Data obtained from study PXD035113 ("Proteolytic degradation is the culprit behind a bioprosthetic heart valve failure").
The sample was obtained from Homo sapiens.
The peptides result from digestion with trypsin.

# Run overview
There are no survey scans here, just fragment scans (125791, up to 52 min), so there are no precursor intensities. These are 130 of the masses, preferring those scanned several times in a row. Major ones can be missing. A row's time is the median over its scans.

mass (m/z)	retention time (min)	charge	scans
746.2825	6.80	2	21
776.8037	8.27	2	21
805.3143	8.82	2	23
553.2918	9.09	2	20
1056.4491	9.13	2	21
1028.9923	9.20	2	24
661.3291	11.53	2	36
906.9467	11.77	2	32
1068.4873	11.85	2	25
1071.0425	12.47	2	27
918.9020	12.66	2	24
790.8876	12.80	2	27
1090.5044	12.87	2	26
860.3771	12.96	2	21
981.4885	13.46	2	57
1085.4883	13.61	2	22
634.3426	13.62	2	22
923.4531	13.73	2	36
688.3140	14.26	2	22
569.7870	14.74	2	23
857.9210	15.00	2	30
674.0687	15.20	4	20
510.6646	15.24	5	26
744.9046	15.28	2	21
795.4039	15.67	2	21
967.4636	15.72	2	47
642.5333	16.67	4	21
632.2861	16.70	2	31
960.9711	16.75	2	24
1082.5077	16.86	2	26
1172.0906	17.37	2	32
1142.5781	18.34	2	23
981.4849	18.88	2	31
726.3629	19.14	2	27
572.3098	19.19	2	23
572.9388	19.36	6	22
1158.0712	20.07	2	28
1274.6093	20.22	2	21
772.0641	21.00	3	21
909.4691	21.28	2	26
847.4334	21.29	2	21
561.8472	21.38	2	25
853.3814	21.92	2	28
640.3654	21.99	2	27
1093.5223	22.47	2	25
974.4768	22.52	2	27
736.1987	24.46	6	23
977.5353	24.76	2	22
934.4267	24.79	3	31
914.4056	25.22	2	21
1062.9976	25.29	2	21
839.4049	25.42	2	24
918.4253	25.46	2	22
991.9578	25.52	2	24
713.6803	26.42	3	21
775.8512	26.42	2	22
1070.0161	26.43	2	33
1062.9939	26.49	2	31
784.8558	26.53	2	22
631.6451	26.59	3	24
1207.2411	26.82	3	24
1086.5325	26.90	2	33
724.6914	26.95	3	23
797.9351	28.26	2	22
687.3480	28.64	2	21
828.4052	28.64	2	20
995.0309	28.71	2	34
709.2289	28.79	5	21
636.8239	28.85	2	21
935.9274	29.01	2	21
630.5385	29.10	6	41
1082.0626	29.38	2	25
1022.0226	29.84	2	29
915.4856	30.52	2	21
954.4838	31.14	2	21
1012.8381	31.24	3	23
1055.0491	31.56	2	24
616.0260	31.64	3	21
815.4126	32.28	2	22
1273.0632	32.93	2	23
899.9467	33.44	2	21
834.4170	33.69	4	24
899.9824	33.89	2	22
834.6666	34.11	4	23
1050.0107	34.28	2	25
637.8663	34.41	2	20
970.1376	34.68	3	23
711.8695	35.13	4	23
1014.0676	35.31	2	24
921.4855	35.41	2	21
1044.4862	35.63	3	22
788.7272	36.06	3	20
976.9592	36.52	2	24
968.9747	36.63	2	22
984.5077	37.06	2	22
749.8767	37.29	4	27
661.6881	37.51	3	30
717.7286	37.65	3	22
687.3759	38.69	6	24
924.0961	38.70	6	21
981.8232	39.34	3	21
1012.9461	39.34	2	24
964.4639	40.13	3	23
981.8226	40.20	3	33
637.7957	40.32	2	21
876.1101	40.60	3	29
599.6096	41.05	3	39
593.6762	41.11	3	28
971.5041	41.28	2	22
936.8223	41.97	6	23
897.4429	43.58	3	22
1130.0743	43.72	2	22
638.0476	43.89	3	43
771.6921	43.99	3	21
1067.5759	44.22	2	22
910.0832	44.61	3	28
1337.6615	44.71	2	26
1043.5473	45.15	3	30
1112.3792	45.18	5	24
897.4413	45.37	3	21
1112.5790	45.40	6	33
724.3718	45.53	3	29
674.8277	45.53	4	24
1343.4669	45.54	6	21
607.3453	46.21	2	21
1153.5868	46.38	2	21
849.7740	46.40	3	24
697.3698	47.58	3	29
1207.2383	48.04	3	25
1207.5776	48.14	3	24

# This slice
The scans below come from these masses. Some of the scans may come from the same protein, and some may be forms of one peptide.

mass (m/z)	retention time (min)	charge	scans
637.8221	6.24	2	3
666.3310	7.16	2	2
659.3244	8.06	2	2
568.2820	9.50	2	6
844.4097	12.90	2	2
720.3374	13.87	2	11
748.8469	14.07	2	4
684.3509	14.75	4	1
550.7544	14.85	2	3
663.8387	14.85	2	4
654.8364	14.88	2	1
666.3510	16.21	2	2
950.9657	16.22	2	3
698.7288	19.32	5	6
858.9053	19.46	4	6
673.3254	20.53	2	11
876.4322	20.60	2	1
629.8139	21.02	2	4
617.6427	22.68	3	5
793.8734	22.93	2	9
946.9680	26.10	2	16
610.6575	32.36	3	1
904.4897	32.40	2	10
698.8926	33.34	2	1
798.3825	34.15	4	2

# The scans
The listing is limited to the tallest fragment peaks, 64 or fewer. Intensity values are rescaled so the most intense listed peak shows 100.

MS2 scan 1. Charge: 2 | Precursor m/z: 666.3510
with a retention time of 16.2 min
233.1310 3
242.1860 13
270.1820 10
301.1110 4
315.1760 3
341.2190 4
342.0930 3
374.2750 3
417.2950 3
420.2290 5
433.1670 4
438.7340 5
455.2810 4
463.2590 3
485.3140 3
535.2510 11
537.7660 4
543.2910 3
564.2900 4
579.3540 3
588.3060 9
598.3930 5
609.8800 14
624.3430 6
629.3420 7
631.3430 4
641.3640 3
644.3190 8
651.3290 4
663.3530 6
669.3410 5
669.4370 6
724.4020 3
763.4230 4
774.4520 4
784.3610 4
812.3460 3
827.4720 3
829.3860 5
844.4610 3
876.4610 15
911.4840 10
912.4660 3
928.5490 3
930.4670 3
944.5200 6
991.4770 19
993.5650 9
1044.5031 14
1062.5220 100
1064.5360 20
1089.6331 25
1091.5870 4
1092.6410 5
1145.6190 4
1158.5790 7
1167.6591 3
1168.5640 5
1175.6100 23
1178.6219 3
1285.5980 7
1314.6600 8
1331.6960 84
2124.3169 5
Putative IDs:
* (cam)-VIADNVKDWSK (85%)
From: Triosephosphate isomerase (TPI1, P60174)
Explained peaks:
a2 242.1860
b2 270.1820
b3 341.2190
y3 420.2290
y7++ 438.7340
y4 535.2510
y10++ 588.3060
y5 663.3530
y7 876.4610
y8 991.4770
y9-H2O 1044.5031
y9 1062.5220
y10-NH3 1158.5790
b10-NH3 1168.5640
y10 1175.6100
prec 1331.6960

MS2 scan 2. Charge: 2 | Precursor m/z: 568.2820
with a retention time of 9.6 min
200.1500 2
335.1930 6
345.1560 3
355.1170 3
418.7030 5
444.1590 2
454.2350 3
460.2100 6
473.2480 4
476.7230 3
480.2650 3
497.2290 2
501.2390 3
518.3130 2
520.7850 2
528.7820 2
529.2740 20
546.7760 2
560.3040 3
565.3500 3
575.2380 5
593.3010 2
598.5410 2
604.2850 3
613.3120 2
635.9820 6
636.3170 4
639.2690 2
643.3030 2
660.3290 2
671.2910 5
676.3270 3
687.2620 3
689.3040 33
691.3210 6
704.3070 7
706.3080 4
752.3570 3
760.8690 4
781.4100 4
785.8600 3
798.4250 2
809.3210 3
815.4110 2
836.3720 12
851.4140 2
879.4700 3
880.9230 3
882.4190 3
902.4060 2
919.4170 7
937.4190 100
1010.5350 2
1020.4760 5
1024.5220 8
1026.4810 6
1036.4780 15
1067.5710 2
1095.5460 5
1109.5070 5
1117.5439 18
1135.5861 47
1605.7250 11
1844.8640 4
Putative IDs:
* VVTFC(cam)GHTSK (99%)
From: Complement C1q subcomponent subunit C (C1QC, P02747)
Explained peaks:
y3 335.1930
y6++ 345.1560
internal C(cam)GH 355.1170
y8-H2O++ 460.2100
y5 529.2740
y6-H2O 671.2910
y6 689.3040
y7 836.3720
y8-H2O 919.4170
y8 937.4190

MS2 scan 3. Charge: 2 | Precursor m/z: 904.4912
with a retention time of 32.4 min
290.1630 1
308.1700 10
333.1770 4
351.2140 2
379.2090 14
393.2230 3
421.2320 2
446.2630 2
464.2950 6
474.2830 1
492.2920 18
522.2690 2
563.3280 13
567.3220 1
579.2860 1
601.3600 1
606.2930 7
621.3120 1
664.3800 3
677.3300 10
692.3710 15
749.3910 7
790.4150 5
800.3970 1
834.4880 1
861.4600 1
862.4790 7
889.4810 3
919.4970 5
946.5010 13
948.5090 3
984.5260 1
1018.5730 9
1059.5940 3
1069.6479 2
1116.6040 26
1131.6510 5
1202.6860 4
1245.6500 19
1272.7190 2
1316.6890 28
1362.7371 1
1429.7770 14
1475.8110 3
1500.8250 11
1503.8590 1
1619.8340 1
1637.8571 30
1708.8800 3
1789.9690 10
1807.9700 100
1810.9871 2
Putative IDs:
* VAHALAEGLGVIAC(cam)IGEK (99%)
From: Triosephosphate isomerase (TPI1, P60174)
Explained peaks:
b3-H2O 290.1630
b3 308.1700
y3 333.1770
a4 351.2140
b4 379.2090
internal AHAL 393.2230
y4 446.2630
a5 464.2950
b5-H2O 474.2830
b5 492.2920
b6 563.3280
y5 606.2930
a7 664.3800
y6 677.3300
b7 692.3710
b8 749.3910
y7 790.4150
a9 834.4880
b9 862.4790
y8 889.4810
b10 919.4970
y9 946.5010
b11 1018.5730
y10 1059.5940
y11 1116.6040
b12 1131.6510
b13 1202.6860
y12 1245.6500
y13 1316.6890
b14 1362.7371
y14 1429.7770
b15 1475.8110
y15 1500.8250
y16-H2O 1619.8340
y16 1637.8571
y17 1708.8800
prec 1807.9700

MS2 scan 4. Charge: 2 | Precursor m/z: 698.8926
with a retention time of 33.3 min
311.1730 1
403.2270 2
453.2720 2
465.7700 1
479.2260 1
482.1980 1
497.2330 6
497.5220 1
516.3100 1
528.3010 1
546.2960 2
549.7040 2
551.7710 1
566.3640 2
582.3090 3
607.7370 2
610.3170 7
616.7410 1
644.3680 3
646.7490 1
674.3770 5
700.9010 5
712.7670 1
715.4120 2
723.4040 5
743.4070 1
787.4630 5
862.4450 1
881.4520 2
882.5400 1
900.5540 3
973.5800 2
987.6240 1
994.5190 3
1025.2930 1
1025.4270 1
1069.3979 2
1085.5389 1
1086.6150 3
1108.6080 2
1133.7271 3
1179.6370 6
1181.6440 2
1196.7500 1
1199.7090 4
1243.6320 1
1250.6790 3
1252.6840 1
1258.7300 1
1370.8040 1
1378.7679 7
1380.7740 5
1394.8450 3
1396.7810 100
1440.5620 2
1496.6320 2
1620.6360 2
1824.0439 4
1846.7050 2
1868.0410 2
Putative IDs:
* QS(-h2o)LGELIGTLNAAK (85%)
From: Triosephosphate isomerase (TPI1, P60174)
Explained peaks:
b3 311.1730
y4 403.2270
b5-H2O 479.2260
b5 497.2330
y5 516.3100
b6 610.3170
y7 674.3770
b7 723.4040
y8 787.4630
y9-H2O 882.5400
y9 900.5540
y11 1086.6150
b11 1108.6080
b12 1179.6370
y12 1199.7090
b13 1250.6790
prec 1396.7810

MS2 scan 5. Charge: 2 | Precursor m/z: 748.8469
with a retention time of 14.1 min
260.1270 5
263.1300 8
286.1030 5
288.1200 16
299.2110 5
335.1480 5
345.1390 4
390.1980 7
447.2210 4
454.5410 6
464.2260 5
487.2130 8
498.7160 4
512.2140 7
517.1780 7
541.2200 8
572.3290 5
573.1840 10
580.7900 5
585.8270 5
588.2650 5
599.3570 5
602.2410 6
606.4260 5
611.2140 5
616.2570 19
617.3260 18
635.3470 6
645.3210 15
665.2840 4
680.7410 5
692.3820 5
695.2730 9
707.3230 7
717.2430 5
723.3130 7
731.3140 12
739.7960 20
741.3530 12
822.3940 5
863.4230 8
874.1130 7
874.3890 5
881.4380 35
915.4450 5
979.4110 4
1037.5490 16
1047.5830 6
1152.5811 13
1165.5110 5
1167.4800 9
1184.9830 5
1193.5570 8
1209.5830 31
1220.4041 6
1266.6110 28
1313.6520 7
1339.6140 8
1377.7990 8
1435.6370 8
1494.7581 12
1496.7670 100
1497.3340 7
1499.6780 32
Putative IDs:
* (cam)-TEGDGVYTLNNEK (30%)
* TE(cam)GDGVYTLNNEK (10%)
The fragments leave the site open.
From: Haptoglobin (HP, P00738), if the peptide is right
Explained peaks (top candidate):
a2 260.1270
b2 288.1200
b3 345.1390
y3 390.1980
y4-NH3 487.2130
a6 588.2650
b6 616.2570
y5 617.3260
y7-H2O 863.4230
y7 881.4380
y11 1209.5830

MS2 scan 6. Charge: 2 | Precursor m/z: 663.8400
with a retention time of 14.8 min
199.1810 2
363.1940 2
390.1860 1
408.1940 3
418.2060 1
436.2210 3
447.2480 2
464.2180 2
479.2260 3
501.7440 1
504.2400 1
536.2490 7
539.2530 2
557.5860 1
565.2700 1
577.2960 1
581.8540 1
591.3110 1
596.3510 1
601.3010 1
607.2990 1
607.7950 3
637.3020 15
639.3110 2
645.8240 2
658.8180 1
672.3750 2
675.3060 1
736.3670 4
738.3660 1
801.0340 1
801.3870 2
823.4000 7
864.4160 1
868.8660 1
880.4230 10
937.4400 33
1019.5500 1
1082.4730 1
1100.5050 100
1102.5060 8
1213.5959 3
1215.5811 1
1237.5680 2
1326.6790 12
Putative IDs:
* IIYGGSVTGATC(cam)K (99%)
From: Triosephosphate isomerase (TPI1, P60174)
Explained peaks:
a2 199.1810
y3-H2O 390.1860
y3 408.1940
y4 479.2260
y5 536.2490
b6 591.3110
y12++ 607.2990
y6 637.3020
b7-H2O 672.3750
y7 736.3670
y8 823.4000
y9 880.4230
y10 937.4400
y11 1100.5050
y12 1213.5959
prec 1326.6790

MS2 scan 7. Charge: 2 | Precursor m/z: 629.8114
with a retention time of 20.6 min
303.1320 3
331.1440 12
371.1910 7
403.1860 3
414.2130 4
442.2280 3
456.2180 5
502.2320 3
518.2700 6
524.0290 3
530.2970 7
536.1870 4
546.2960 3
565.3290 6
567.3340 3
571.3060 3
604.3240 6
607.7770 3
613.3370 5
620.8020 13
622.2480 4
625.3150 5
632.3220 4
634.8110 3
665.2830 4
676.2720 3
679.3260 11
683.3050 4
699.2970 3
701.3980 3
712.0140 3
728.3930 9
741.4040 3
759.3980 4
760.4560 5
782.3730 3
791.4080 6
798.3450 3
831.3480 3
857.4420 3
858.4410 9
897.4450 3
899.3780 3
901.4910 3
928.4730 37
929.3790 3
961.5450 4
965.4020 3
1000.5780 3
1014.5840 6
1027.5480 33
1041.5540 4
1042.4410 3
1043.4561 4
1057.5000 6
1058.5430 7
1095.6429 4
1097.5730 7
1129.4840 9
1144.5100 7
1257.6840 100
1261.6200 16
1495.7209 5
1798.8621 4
Putative IDs:
* C(cam)AVAEYGVYVK (99%)
From: Haptoglobin (HP, P00738) (or a close relative)
Explained peaks:
b3 331.1440
internal AVAE 371.1910
y5 565.3290
prec-H2O++ 620.8020
b6-H2O 676.2720
y6 728.3930
y7 857.4420
y8 928.4730
y9 1027.5480

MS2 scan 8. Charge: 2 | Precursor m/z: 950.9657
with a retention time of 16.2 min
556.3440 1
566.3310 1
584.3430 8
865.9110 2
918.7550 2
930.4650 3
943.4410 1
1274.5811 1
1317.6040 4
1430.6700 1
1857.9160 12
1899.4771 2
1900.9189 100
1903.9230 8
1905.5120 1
Putative IDs:
* AVGDKLPEC(cam)EAVC(cam)GK(carb)PK (25%)
* AVGDKLPEC(cam)EAVC(cam)GKPK(carb) (10%)
The fragments leave the site open.
From: Haptoglobin (HP, P00738) (or a close relative), if the peptide is right
Explained peaks (top candidate):
a6 556.3440
b6-H2O 566.3310
b6 584.3430
y15++ 865.9110
y11 1317.6040
y12 1430.6700
prec 1900.9189

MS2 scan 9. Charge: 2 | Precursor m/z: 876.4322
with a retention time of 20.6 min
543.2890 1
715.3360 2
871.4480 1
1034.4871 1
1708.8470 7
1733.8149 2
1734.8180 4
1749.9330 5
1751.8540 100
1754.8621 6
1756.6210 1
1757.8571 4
Putative IDs:
* (carb)-LRTEGDGVYTLNNEK (35%)
From: Haptoglobin (HP, P00738), if the peptide is right
Explained peaks:
b4 543.2890
b6 715.3360
b9 1034.4871
prec 1751.8540

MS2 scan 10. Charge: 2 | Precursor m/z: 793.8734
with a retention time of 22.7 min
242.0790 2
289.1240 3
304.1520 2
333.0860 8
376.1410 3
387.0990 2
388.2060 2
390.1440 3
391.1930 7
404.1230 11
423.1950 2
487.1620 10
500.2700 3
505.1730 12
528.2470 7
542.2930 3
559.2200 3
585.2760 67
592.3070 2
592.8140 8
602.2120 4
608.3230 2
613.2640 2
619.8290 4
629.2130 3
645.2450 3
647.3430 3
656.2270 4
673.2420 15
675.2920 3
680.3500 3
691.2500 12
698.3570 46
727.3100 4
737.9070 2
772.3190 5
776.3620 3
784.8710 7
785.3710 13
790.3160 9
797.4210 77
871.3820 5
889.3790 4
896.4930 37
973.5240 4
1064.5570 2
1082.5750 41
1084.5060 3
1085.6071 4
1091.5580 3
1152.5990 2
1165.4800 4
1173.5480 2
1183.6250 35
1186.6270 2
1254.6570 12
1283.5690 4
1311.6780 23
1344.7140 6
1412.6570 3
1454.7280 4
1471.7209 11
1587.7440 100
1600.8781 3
Putative IDs:
* DC(cam)GATWVVLGHSER (99%)
From: Triosephosphate isomerase (TPI1, P60174)
Explained peaks:
b3 333.0860
internal C(cam)GAT 390.1440
y3 391.1930
b4 404.1230
b5-H2O 487.1620
b5 505.1730
y4 528.2470
y5 585.2760
y10++ 592.3070
y12-H2O++ 647.3430
b6-H2O 673.2420
y6-H2O 680.3500
b6 691.2500
y6 698.3570
prec-H2O++ 784.8710
prec-H2O++ M+1 785.3710
b7 790.3160
y7 797.4210
b8-H2O 871.3820
b8 889.3790
y8 896.4930
y9-H2O 1064.5570
y9 1082.5750
y10 1183.6250
y11 1254.6570
b12 1283.5690
y12 1311.6780
y13 1471.7209

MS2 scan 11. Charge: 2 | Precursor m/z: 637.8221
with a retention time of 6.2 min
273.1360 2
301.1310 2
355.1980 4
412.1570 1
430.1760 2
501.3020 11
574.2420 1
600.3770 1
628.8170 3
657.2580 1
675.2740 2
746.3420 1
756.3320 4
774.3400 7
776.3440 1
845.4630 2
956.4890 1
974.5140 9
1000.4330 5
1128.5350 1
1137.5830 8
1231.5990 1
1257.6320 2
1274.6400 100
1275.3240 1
Putative IDs:
* HYEGSTVPEKK (99%)
From: Haptoglobin (HP, P00738)
Explained peaks:
a2 273.1360
b2 301.1310
internal PEK 355.1980
b3-H2O 412.1570
b3 430.1760
y4 501.3020
y5 600.3770
prec-H2O++ 628.8170
b6-H2O 657.2580
b6 675.2740
b7-H2O 756.3320
b7 774.3400
y8 845.4630
y9-H2O 956.4890
y9 974.5140
b9 1000.4330
b10 1128.5350
y10 1137.5830
prec 1274.6400

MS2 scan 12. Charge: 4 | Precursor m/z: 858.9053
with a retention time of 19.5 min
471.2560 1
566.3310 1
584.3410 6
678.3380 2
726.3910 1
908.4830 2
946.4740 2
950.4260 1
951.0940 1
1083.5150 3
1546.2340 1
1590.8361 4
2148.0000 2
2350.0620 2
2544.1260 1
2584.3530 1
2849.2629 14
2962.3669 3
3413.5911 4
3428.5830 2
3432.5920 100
Putative IDs:
* AVGDKLPEC(cam)EADDGC(cam)PKPPEIAHGYVEHSVR (90%)
From: Haptoglobin (HP, P00738)
Explained peaks:
b5 471.2560
b6-H2O 566.3310
b6 584.3410
y18+++ 678.3380
y6 726.3910
y16++ 908.4830
y8 946.4740
y25+++ 950.4260
y19 2148.0000
b22 2350.0620
b24 2544.1260
y25 2849.2629
y26 2962.3669
prec 3432.5920

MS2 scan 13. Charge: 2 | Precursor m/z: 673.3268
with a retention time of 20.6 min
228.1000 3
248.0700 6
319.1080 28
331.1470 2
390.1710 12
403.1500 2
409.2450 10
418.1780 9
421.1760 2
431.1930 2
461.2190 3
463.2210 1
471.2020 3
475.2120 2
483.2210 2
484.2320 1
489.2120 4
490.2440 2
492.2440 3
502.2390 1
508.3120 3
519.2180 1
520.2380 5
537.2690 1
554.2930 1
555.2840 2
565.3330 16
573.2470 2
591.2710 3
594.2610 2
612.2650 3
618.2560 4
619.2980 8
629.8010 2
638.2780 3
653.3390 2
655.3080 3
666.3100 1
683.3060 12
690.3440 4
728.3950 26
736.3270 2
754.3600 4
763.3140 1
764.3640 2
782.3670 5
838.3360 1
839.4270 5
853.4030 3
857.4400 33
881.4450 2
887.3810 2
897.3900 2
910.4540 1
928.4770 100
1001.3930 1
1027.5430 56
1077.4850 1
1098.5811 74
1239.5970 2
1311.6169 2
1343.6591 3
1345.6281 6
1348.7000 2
Against scan 7, the neutral mass is about 87.03 Da heavier. The peaks in common include scan 7's y5, y6, y7, y8 and y9. Shifted by that mass: that scan's b3 to 418.1780 (b4 here).
Putative IDs:
* SC(cam)AVAEYGVYVK (99%)
From: Haptoglobin (HP, P00738) (or a close relative)
Explained peaks:
b2 248.0700
b3 319.1080
y3 409.2450
b4 418.1780
a5 461.2190
internal VAEY 463.2210
b5-H2O 471.2020
internal YGVY 483.2210
b5 489.2120
y4 508.3120
y5 565.3330
b6 618.2560
y6 728.3950
b7-H2O 763.3140
b8 838.3360
y7-H2O 839.4270
y7 857.4400
y8 928.4770
y9 1027.5430
y10 1098.5811

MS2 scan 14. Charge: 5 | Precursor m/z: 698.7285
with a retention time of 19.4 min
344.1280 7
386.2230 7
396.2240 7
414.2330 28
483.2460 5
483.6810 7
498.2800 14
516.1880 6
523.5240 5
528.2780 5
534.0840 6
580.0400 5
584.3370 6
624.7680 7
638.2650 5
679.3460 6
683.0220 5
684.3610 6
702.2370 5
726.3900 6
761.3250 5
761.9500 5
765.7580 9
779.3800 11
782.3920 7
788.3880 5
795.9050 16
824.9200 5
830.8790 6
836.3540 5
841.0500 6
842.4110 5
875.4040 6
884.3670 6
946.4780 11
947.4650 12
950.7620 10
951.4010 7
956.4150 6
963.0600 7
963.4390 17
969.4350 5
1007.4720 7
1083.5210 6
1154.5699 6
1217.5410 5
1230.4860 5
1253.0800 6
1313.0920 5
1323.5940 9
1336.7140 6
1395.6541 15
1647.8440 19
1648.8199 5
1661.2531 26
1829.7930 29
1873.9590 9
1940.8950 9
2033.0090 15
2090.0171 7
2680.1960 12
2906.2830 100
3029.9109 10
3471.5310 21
Putative IDs:
* AVGDKLPEC(cam)EADDGC(cam)PK(cam)PPEIAHGYVEHSVR (5%)
* AVGDKLPEC(cam)E(cam)ADDGC(cam)PKPPEIAHGYVEHSVR (5%)
* AVGDKLPEC(cam)EAD(cam)DGC(cam)PKPPEIAHGYVEHSVR (5%)
* AVGDKLPEC(cam)EADD(cam)GC(cam)PKPPEIAHGYVEHSVR (5%)
The fragments leave the site open.
From: Haptoglobin (HP, P00738), if the peptide is right
Explained peaks (top candidate):
internal GDKL 414.2330
y4 498.2800
b6 584.3370
internal PEC(cam)EAD 702.2370
y6 726.3900
y14++ 795.9050
y8 946.4780
y25+++ 969.4350
y9 1083.5210
y10 1154.5699
y17 2033.0090
y18 2090.0171
y23 2680.1960
y25 2906.2830

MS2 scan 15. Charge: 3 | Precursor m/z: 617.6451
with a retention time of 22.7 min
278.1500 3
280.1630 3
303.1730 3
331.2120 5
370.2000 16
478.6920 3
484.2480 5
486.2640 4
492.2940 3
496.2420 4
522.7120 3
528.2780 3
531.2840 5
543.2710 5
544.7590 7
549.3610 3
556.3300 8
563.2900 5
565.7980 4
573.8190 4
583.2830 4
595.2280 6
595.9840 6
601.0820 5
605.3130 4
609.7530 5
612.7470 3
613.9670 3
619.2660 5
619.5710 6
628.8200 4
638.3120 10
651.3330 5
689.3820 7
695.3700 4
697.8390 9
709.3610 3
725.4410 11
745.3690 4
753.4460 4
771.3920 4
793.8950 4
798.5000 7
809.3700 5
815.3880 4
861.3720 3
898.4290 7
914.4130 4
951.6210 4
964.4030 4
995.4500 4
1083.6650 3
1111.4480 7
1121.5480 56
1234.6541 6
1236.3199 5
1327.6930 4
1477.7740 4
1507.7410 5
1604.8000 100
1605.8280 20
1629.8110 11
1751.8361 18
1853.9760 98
Putative IDs:
* VM(ox)PIC(cam)LPSKDYAEVGR (99%)
From: Haptoglobin (HP, P00738)
Explained peaks:
b3-CH4SO 280.1630
y3 331.2120
y5 531.2840
y12++ 697.8390
y13-H2O++ 745.3690
y14-H2O++ 793.8950
y7 809.3700
y10 1121.5480
y11 1234.6541
y13 1507.7410
y14 1604.8000
y15 1751.8361

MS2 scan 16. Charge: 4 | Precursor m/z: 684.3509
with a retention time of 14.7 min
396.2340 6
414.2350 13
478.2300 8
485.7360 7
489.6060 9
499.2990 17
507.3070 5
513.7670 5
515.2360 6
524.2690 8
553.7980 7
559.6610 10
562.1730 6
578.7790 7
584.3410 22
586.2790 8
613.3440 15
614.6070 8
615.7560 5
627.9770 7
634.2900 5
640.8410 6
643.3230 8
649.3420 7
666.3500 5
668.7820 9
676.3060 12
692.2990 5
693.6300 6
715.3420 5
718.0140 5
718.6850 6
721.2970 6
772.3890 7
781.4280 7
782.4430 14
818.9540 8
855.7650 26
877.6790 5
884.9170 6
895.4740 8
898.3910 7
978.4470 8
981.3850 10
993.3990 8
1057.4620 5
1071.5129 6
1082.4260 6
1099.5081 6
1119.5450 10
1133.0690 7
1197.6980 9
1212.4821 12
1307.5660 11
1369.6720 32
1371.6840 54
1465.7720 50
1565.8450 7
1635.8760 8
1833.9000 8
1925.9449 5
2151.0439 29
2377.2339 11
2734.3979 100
Putative IDs:
* AVGDKLPEC(cam)EAVC(cam)GKPKNPANPVQR (90%)
From: Haptoglobin (HP, P00738) (or a close relative)
Explained peaks:
internal GDKL 414.2350
b9++ 485.7360
y4 499.2990
b6 584.3410
y5 613.3440
y7 781.4280
y8 895.4740
a10 1071.5129
b10 1099.5081
y13 1465.7720
y15 1635.8760
y19 2151.0439

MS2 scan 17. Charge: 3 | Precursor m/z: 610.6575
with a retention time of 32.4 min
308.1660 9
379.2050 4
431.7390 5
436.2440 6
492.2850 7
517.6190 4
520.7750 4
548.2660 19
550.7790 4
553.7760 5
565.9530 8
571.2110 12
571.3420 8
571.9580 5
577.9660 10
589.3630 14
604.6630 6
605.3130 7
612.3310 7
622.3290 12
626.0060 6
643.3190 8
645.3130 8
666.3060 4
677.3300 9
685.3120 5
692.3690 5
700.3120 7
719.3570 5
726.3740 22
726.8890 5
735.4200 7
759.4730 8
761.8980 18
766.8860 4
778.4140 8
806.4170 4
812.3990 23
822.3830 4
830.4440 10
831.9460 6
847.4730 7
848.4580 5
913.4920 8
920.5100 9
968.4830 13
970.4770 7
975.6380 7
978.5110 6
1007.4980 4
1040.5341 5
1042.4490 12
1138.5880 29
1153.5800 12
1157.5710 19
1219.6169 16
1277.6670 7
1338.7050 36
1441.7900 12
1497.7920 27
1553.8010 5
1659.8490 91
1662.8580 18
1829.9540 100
Putative IDs: no confident match

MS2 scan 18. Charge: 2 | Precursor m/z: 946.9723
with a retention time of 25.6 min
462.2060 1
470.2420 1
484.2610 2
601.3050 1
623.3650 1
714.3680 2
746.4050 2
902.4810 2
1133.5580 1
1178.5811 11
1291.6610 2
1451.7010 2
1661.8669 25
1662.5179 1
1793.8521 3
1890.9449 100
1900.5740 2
Putative IDs:
* VMPIC(cam)LPSK(cm)DYAEVGR (35%)
From: Haptoglobin (HP, P00738), if the peptide is right
Explained peaks:
b6 714.3680
y15 1793.8521

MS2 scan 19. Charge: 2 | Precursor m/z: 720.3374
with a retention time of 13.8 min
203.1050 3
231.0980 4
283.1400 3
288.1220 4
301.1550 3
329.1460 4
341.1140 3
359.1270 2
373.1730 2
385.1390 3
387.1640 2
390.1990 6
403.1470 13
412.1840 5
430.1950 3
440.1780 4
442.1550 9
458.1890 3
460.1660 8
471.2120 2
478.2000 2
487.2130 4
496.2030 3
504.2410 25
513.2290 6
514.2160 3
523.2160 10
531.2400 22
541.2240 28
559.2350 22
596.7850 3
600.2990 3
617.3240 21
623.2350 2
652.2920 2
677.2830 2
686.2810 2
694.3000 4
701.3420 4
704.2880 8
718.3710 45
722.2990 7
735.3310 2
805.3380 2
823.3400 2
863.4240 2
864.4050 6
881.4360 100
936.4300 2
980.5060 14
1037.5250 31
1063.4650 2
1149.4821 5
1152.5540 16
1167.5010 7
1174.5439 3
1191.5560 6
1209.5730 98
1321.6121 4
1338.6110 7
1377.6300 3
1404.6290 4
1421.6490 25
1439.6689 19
Putative IDs:
* TEGDGVYTLNNEK (99%)
From: Haptoglobin (HP, P00738)
Explained peaks:
a2 203.1050
b2 231.0980
b3 288.1220
internal GDGV 329.1460
y3-NH3 373.1730
b4-H2O 385.1390
y3 390.1990
b4 403.1470
b5-H2O 442.1550
b5 460.1660
y4-NH3 487.2130
y4 504.2410
a6 531.2400
b6-H2O 541.2240
b6 559.2350
y5-NH3 600.2990
y5 617.3240
a7 694.3000
y6-NH3 701.3420
b7-H2O 704.2880
y6 718.3710
b7 722.2990
b8-H2O 805.3380
b8 823.3400
y7-H2O 863.4240
y7-NH3 864.4050
y7 881.4360
b9 936.4300
y8 980.5060
y9 1037.5250
y10 1152.5540
y11-H2O 1191.5560
y11 1209.5730
y12 1338.6110
prec 1439.6689

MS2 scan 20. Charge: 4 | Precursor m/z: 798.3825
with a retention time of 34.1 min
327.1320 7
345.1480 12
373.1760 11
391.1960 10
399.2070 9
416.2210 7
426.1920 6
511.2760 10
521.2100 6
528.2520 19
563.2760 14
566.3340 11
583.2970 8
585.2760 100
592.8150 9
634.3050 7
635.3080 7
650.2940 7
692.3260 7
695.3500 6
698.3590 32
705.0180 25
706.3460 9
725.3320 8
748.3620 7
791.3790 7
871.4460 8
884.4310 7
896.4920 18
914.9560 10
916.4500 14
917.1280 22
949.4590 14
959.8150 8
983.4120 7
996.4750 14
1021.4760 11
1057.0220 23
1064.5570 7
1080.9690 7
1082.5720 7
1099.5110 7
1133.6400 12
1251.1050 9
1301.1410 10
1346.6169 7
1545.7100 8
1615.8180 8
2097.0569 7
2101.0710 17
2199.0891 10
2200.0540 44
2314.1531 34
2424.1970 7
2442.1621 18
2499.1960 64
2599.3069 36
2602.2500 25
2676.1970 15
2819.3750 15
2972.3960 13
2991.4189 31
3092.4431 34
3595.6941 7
Relative to scan 10, this peptide measures about 1603.77 Da heavier. Shared peaks include scan 10's y3, y4, y5, y6, y8 and y9.
Putative IDs:
* VTN(deam)GAFTGEISPGMIKDC(cam)GATWVVLGHSER (80%)
From: Triosephosphate isomerase (TPI1, P60174), if the peptide is right
Explained peaks:
b4 373.1760
y3 391.1960
internal PGMI 399.2070
b5-H2O 426.1920
y4 528.2520
y5 585.2760
b7 692.3260
y6 698.3590
y19+++ 705.0180
y28++++ 748.3620
y8 896.4920
y25+++ 916.4500
y19++ 1057.0220
y9-H2O 1064.5570
y9 1082.5720
b14-NH3 1346.6169
y20 2200.0540
y22-H2O 2424.1970
y22 2442.1621
y23 2499.1960
y28-H2O 2972.3960

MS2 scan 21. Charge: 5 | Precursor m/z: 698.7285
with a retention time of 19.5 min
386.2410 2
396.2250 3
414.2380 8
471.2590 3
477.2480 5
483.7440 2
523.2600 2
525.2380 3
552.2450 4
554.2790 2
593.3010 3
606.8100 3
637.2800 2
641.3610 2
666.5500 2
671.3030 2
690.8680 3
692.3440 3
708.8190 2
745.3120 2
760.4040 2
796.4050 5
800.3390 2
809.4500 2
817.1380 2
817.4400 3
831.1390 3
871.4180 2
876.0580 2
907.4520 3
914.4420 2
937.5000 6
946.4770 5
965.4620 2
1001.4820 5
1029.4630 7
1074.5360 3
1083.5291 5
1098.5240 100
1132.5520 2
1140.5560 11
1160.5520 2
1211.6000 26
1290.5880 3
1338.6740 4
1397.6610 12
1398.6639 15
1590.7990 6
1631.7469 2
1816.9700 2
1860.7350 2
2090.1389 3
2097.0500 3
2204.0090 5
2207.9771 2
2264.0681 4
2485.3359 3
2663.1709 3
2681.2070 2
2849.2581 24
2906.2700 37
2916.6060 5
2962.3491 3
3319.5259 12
Putative IDs:
* (cam)-AVGDKLPEC(cam)EADDGC(cam)PKPPEIAHGYVEHSVR (10%)
* AVGDK(cam)LPEC(cam)EADDGC(cam)PKPPEIAHGYVEHSVR (10%)
* AVGD(cam)KLPEC(cam)EADDGC(cam)PKPPEIAHGYVEHSVR (5%)
The fragments leave the site open.
From: Haptoglobin (HP, P00738), if the peptide is right
Explained peaks (top candidate):
b6 641.3610
y8 946.4770
y9 1083.5291
y14 1590.7990
y29++ 1631.7469
y25 2849.2581
y26 2962.3491

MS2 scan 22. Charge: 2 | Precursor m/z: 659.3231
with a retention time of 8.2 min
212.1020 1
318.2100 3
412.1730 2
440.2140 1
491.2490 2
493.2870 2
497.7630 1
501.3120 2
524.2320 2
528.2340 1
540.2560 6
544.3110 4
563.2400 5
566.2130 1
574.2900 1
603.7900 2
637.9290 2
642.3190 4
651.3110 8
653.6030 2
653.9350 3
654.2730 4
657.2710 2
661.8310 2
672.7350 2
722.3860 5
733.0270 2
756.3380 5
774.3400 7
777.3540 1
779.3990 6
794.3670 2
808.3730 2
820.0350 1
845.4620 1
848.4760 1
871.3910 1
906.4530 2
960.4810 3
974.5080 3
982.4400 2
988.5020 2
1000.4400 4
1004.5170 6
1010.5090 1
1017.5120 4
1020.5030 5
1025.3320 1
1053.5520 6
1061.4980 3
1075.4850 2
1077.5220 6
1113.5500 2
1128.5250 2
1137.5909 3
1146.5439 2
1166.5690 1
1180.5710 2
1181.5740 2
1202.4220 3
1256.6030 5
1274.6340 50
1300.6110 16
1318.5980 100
Putative IDs:
* HYEGSTVPEKK(carb) (35%)
* HYEGSTVPEK(carb)K (5%)
The fragments leave the site open.
From: Haptoglobin (HP, P00738), if the peptide is right
Explained peaks (top candidate):
y2 318.2100
y4 544.3110
b6-H2O 657.2710
b7-H2O 756.3380
b7 774.3400
b8 871.3910
b9-H2O 982.4400
b9 1000.4400
y9 1017.5120
b10 1128.5250
y10 1180.5710
y10 M+1 1181.5740

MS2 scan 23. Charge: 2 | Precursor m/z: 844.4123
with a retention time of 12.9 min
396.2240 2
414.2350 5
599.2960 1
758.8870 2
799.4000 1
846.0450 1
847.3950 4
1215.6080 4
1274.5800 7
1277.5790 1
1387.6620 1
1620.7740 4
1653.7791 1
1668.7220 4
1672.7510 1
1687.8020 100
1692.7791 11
Putative IDs:
* GDKLPEC(cam)EAVC(cam)GKPK (60%)
From: Haptoglobin (HP, P00738) (or a close relative), if the peptide is right
Explained peaks:
b4-H2O 396.2240
b4 414.2350
y11 1274.5800
y12 1387.6620

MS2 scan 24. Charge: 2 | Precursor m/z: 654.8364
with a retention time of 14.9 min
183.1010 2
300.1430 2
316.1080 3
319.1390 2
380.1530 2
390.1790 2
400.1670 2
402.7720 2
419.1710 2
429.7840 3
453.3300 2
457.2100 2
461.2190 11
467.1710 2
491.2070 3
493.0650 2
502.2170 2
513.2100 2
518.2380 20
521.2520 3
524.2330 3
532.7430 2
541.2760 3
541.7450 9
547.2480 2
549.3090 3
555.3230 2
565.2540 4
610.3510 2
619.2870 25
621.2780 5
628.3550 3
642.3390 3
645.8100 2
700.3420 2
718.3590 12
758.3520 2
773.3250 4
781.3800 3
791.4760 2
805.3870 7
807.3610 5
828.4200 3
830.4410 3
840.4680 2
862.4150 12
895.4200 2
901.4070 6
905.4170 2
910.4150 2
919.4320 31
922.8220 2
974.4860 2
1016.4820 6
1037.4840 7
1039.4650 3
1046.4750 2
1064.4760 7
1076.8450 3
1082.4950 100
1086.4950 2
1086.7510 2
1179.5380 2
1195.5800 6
Relative to scan 6, the neutral mass is about 18.01 Da lighter. Moved by the same mass: scan 6's y3 to 390.1790, y4 to 461.2190, y5 to 518.2380, y6 to 619.2870, y7 to 718.3590.
Putative IDs:
* IIYGGSVTGAT(-h2o)C(cam)K (90%)
From: Triosephosphate isomerase (TPI1, P60174)
Explained peaks:
y3 390.1790
y4 461.2190
y5 518.2380
y11-H2O++ 532.7430
y11++ 541.7450
y6 619.2870
y7-H2O 700.3420
y7 718.3590
y8 805.3870
b9-H2O 830.4410
y9 862.4150
y10 919.4320
y11-H2O 1064.4760
y11 1082.4950
y12 1195.5800

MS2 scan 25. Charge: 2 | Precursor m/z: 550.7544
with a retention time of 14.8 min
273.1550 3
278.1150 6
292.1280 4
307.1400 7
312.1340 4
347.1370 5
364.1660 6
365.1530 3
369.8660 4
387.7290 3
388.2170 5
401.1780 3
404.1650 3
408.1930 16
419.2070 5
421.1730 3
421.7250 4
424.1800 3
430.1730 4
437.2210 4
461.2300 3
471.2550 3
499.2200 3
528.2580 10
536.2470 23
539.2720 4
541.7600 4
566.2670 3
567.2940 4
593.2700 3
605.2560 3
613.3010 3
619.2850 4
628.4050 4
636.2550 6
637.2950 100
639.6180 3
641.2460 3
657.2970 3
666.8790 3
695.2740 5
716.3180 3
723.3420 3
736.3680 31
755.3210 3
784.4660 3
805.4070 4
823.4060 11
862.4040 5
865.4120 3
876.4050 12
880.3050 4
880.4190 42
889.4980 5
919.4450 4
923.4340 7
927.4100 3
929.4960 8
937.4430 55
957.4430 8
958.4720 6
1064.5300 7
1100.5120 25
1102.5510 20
Relative to scan 6, this peptide measures about 226.17 Da lighter. Recurring here: scan 6's y3, y5, y6, y7, y8, y9 and y10.
Putative IDs:
* YGGSVTGATC(cam)K (99%)
From: Triosephosphate isomerase (TPI1, P60174)
Explained peaks:
b3 278.1150
y2 307.1400
b4-H2O 347.1370
y3 408.1930
y5 536.2470
prec-H2O++ 541.7600
y6-H2O 619.2850
y6 637.2950
y7 736.3680
y8 823.4060
y9-H2O 862.4040
y9 880.4190
y10-H2O 919.4450
y10 937.4430
prec 1100.5120

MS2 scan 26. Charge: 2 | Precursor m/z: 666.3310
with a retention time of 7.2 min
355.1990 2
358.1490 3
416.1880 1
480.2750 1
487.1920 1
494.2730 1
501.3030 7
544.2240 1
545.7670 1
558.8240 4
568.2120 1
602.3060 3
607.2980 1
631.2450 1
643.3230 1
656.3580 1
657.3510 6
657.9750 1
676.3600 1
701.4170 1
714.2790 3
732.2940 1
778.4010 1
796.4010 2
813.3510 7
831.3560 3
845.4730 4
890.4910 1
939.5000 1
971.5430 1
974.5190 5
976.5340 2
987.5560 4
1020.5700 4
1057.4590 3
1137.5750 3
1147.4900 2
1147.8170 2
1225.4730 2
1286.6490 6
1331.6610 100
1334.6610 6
Putative IDs:
* (cam)-HYEGSTVPEKK (45%)
* H(cam)YEGSTVPEKK (40%)
The fragments leave the site open.
From: Haptoglobin (HP, P00738)
Explained peaks (top candidate):
internal PEK 355.1990
b2 358.1490
b7++ 416.1880
b3 487.1920
y4 501.3030
b5 631.2450
y6 701.4170
b6-H2O 714.2790
b6 732.2940
b7-H2O 813.3510
b7 831.3560
y8 845.4730
y9 974.5190
b9 1057.4590
y10 1137.5750
prec 1331.6610

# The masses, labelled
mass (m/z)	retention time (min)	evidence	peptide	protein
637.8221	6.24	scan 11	HYEGSTVPEKK	HP
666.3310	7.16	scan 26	(cam)-HYEGSTVPEKK (site uncertain)	HP
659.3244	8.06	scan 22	HYEGSTVPEKK(carb) (only a guess)	HP, if the peptide is right
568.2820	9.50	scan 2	VVTFC(cam)GHTSK	C1QC
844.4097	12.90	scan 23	GDKLPEC(cam)EAVC(cam)GKPK (uncertain)	HP (or a close relative), if the peptide is right
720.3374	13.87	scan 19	TEGDGVYTLNNEK	HP
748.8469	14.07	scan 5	(cam)-TEGDGVYTLNNEK (only a guess)	HP, if the peptide is right
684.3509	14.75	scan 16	AVGDKLPEC(cam)EAVC(cam)GKPKNPANPVQR	HP (or a close relative)
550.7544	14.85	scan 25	YGGSVTGATC(cam)K	TPI1
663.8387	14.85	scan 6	IIYGGSVTGATC(cam)K	TPI1
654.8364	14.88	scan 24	IIYGGSVTGAT(-h2o)C(cam)K	TPI1
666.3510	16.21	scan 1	(cam)-VIADNVKDWSK	TPI1
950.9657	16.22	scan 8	AVGDKLPEC(cam)EAVC(cam)GK(carb)PK (only a guess)	HP (or a close relative), if the peptide is right
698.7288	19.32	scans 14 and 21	(cam)-AVGDKLPEC(cam)EADDGC(cam)PKPPEIAHGYVEHSVR (only a guess)	HP, if the peptide is right
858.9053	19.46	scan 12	AVGDKLPEC(cam)EADDGC(cam)PKPPEIAHGYVEHSVR	HP
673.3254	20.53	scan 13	SC(cam)AVAEYGVYVK	HP (or a close relative)
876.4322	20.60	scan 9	(carb)-LRTEGDGVYTLNNEK (only a guess)	HP, if the peptide is right
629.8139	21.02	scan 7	C(cam)AVAEYGVYVK	HP (or a close relative)
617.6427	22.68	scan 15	VM(ox)PIC(cam)LPSKDYAEVGR	HP
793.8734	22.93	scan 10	DC(cam)GATWVVLGHSER	TPI1
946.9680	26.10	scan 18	VMPIC(cam)LPSK(cm)DYAEVGR (only a guess)	HP, if the peptide is right
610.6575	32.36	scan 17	not assigned	-
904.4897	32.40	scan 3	VAHALAEGLGVIAC(cam)IGEK	TPI1
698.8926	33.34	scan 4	QS(-h2o)LGELIGTLNAAK	TPI1
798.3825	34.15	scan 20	VTN(deam)GAFTGEISPGMIKDC(cam)GATWVVLGHSER (uncertain)	TPI1, if the peptide is right

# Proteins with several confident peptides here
- Scans 1, 3, 4, 6, 10, 24 and 25: 6 peptides of Triosephosphate isomerase (TPI1, P60174). These scans cover residues 20-33, 86-99, 114-131, 150-160 and 207-219 of its 249 residues. Scan 20 may belong here too.
- Scans 7, 11, 12, 13, 15, 16, 19 and 26: 7 peptides of Haptoglobin (HP, P00738). These scans cover residues 78-108, 119-131, 137-161, 262-277, 312-322 and 380-391 of its 406 residues. 3 of the peptides could also come from a close relative. Scans 5, 8, 9, 14, 18, 21, 22 and 23 may belong here too.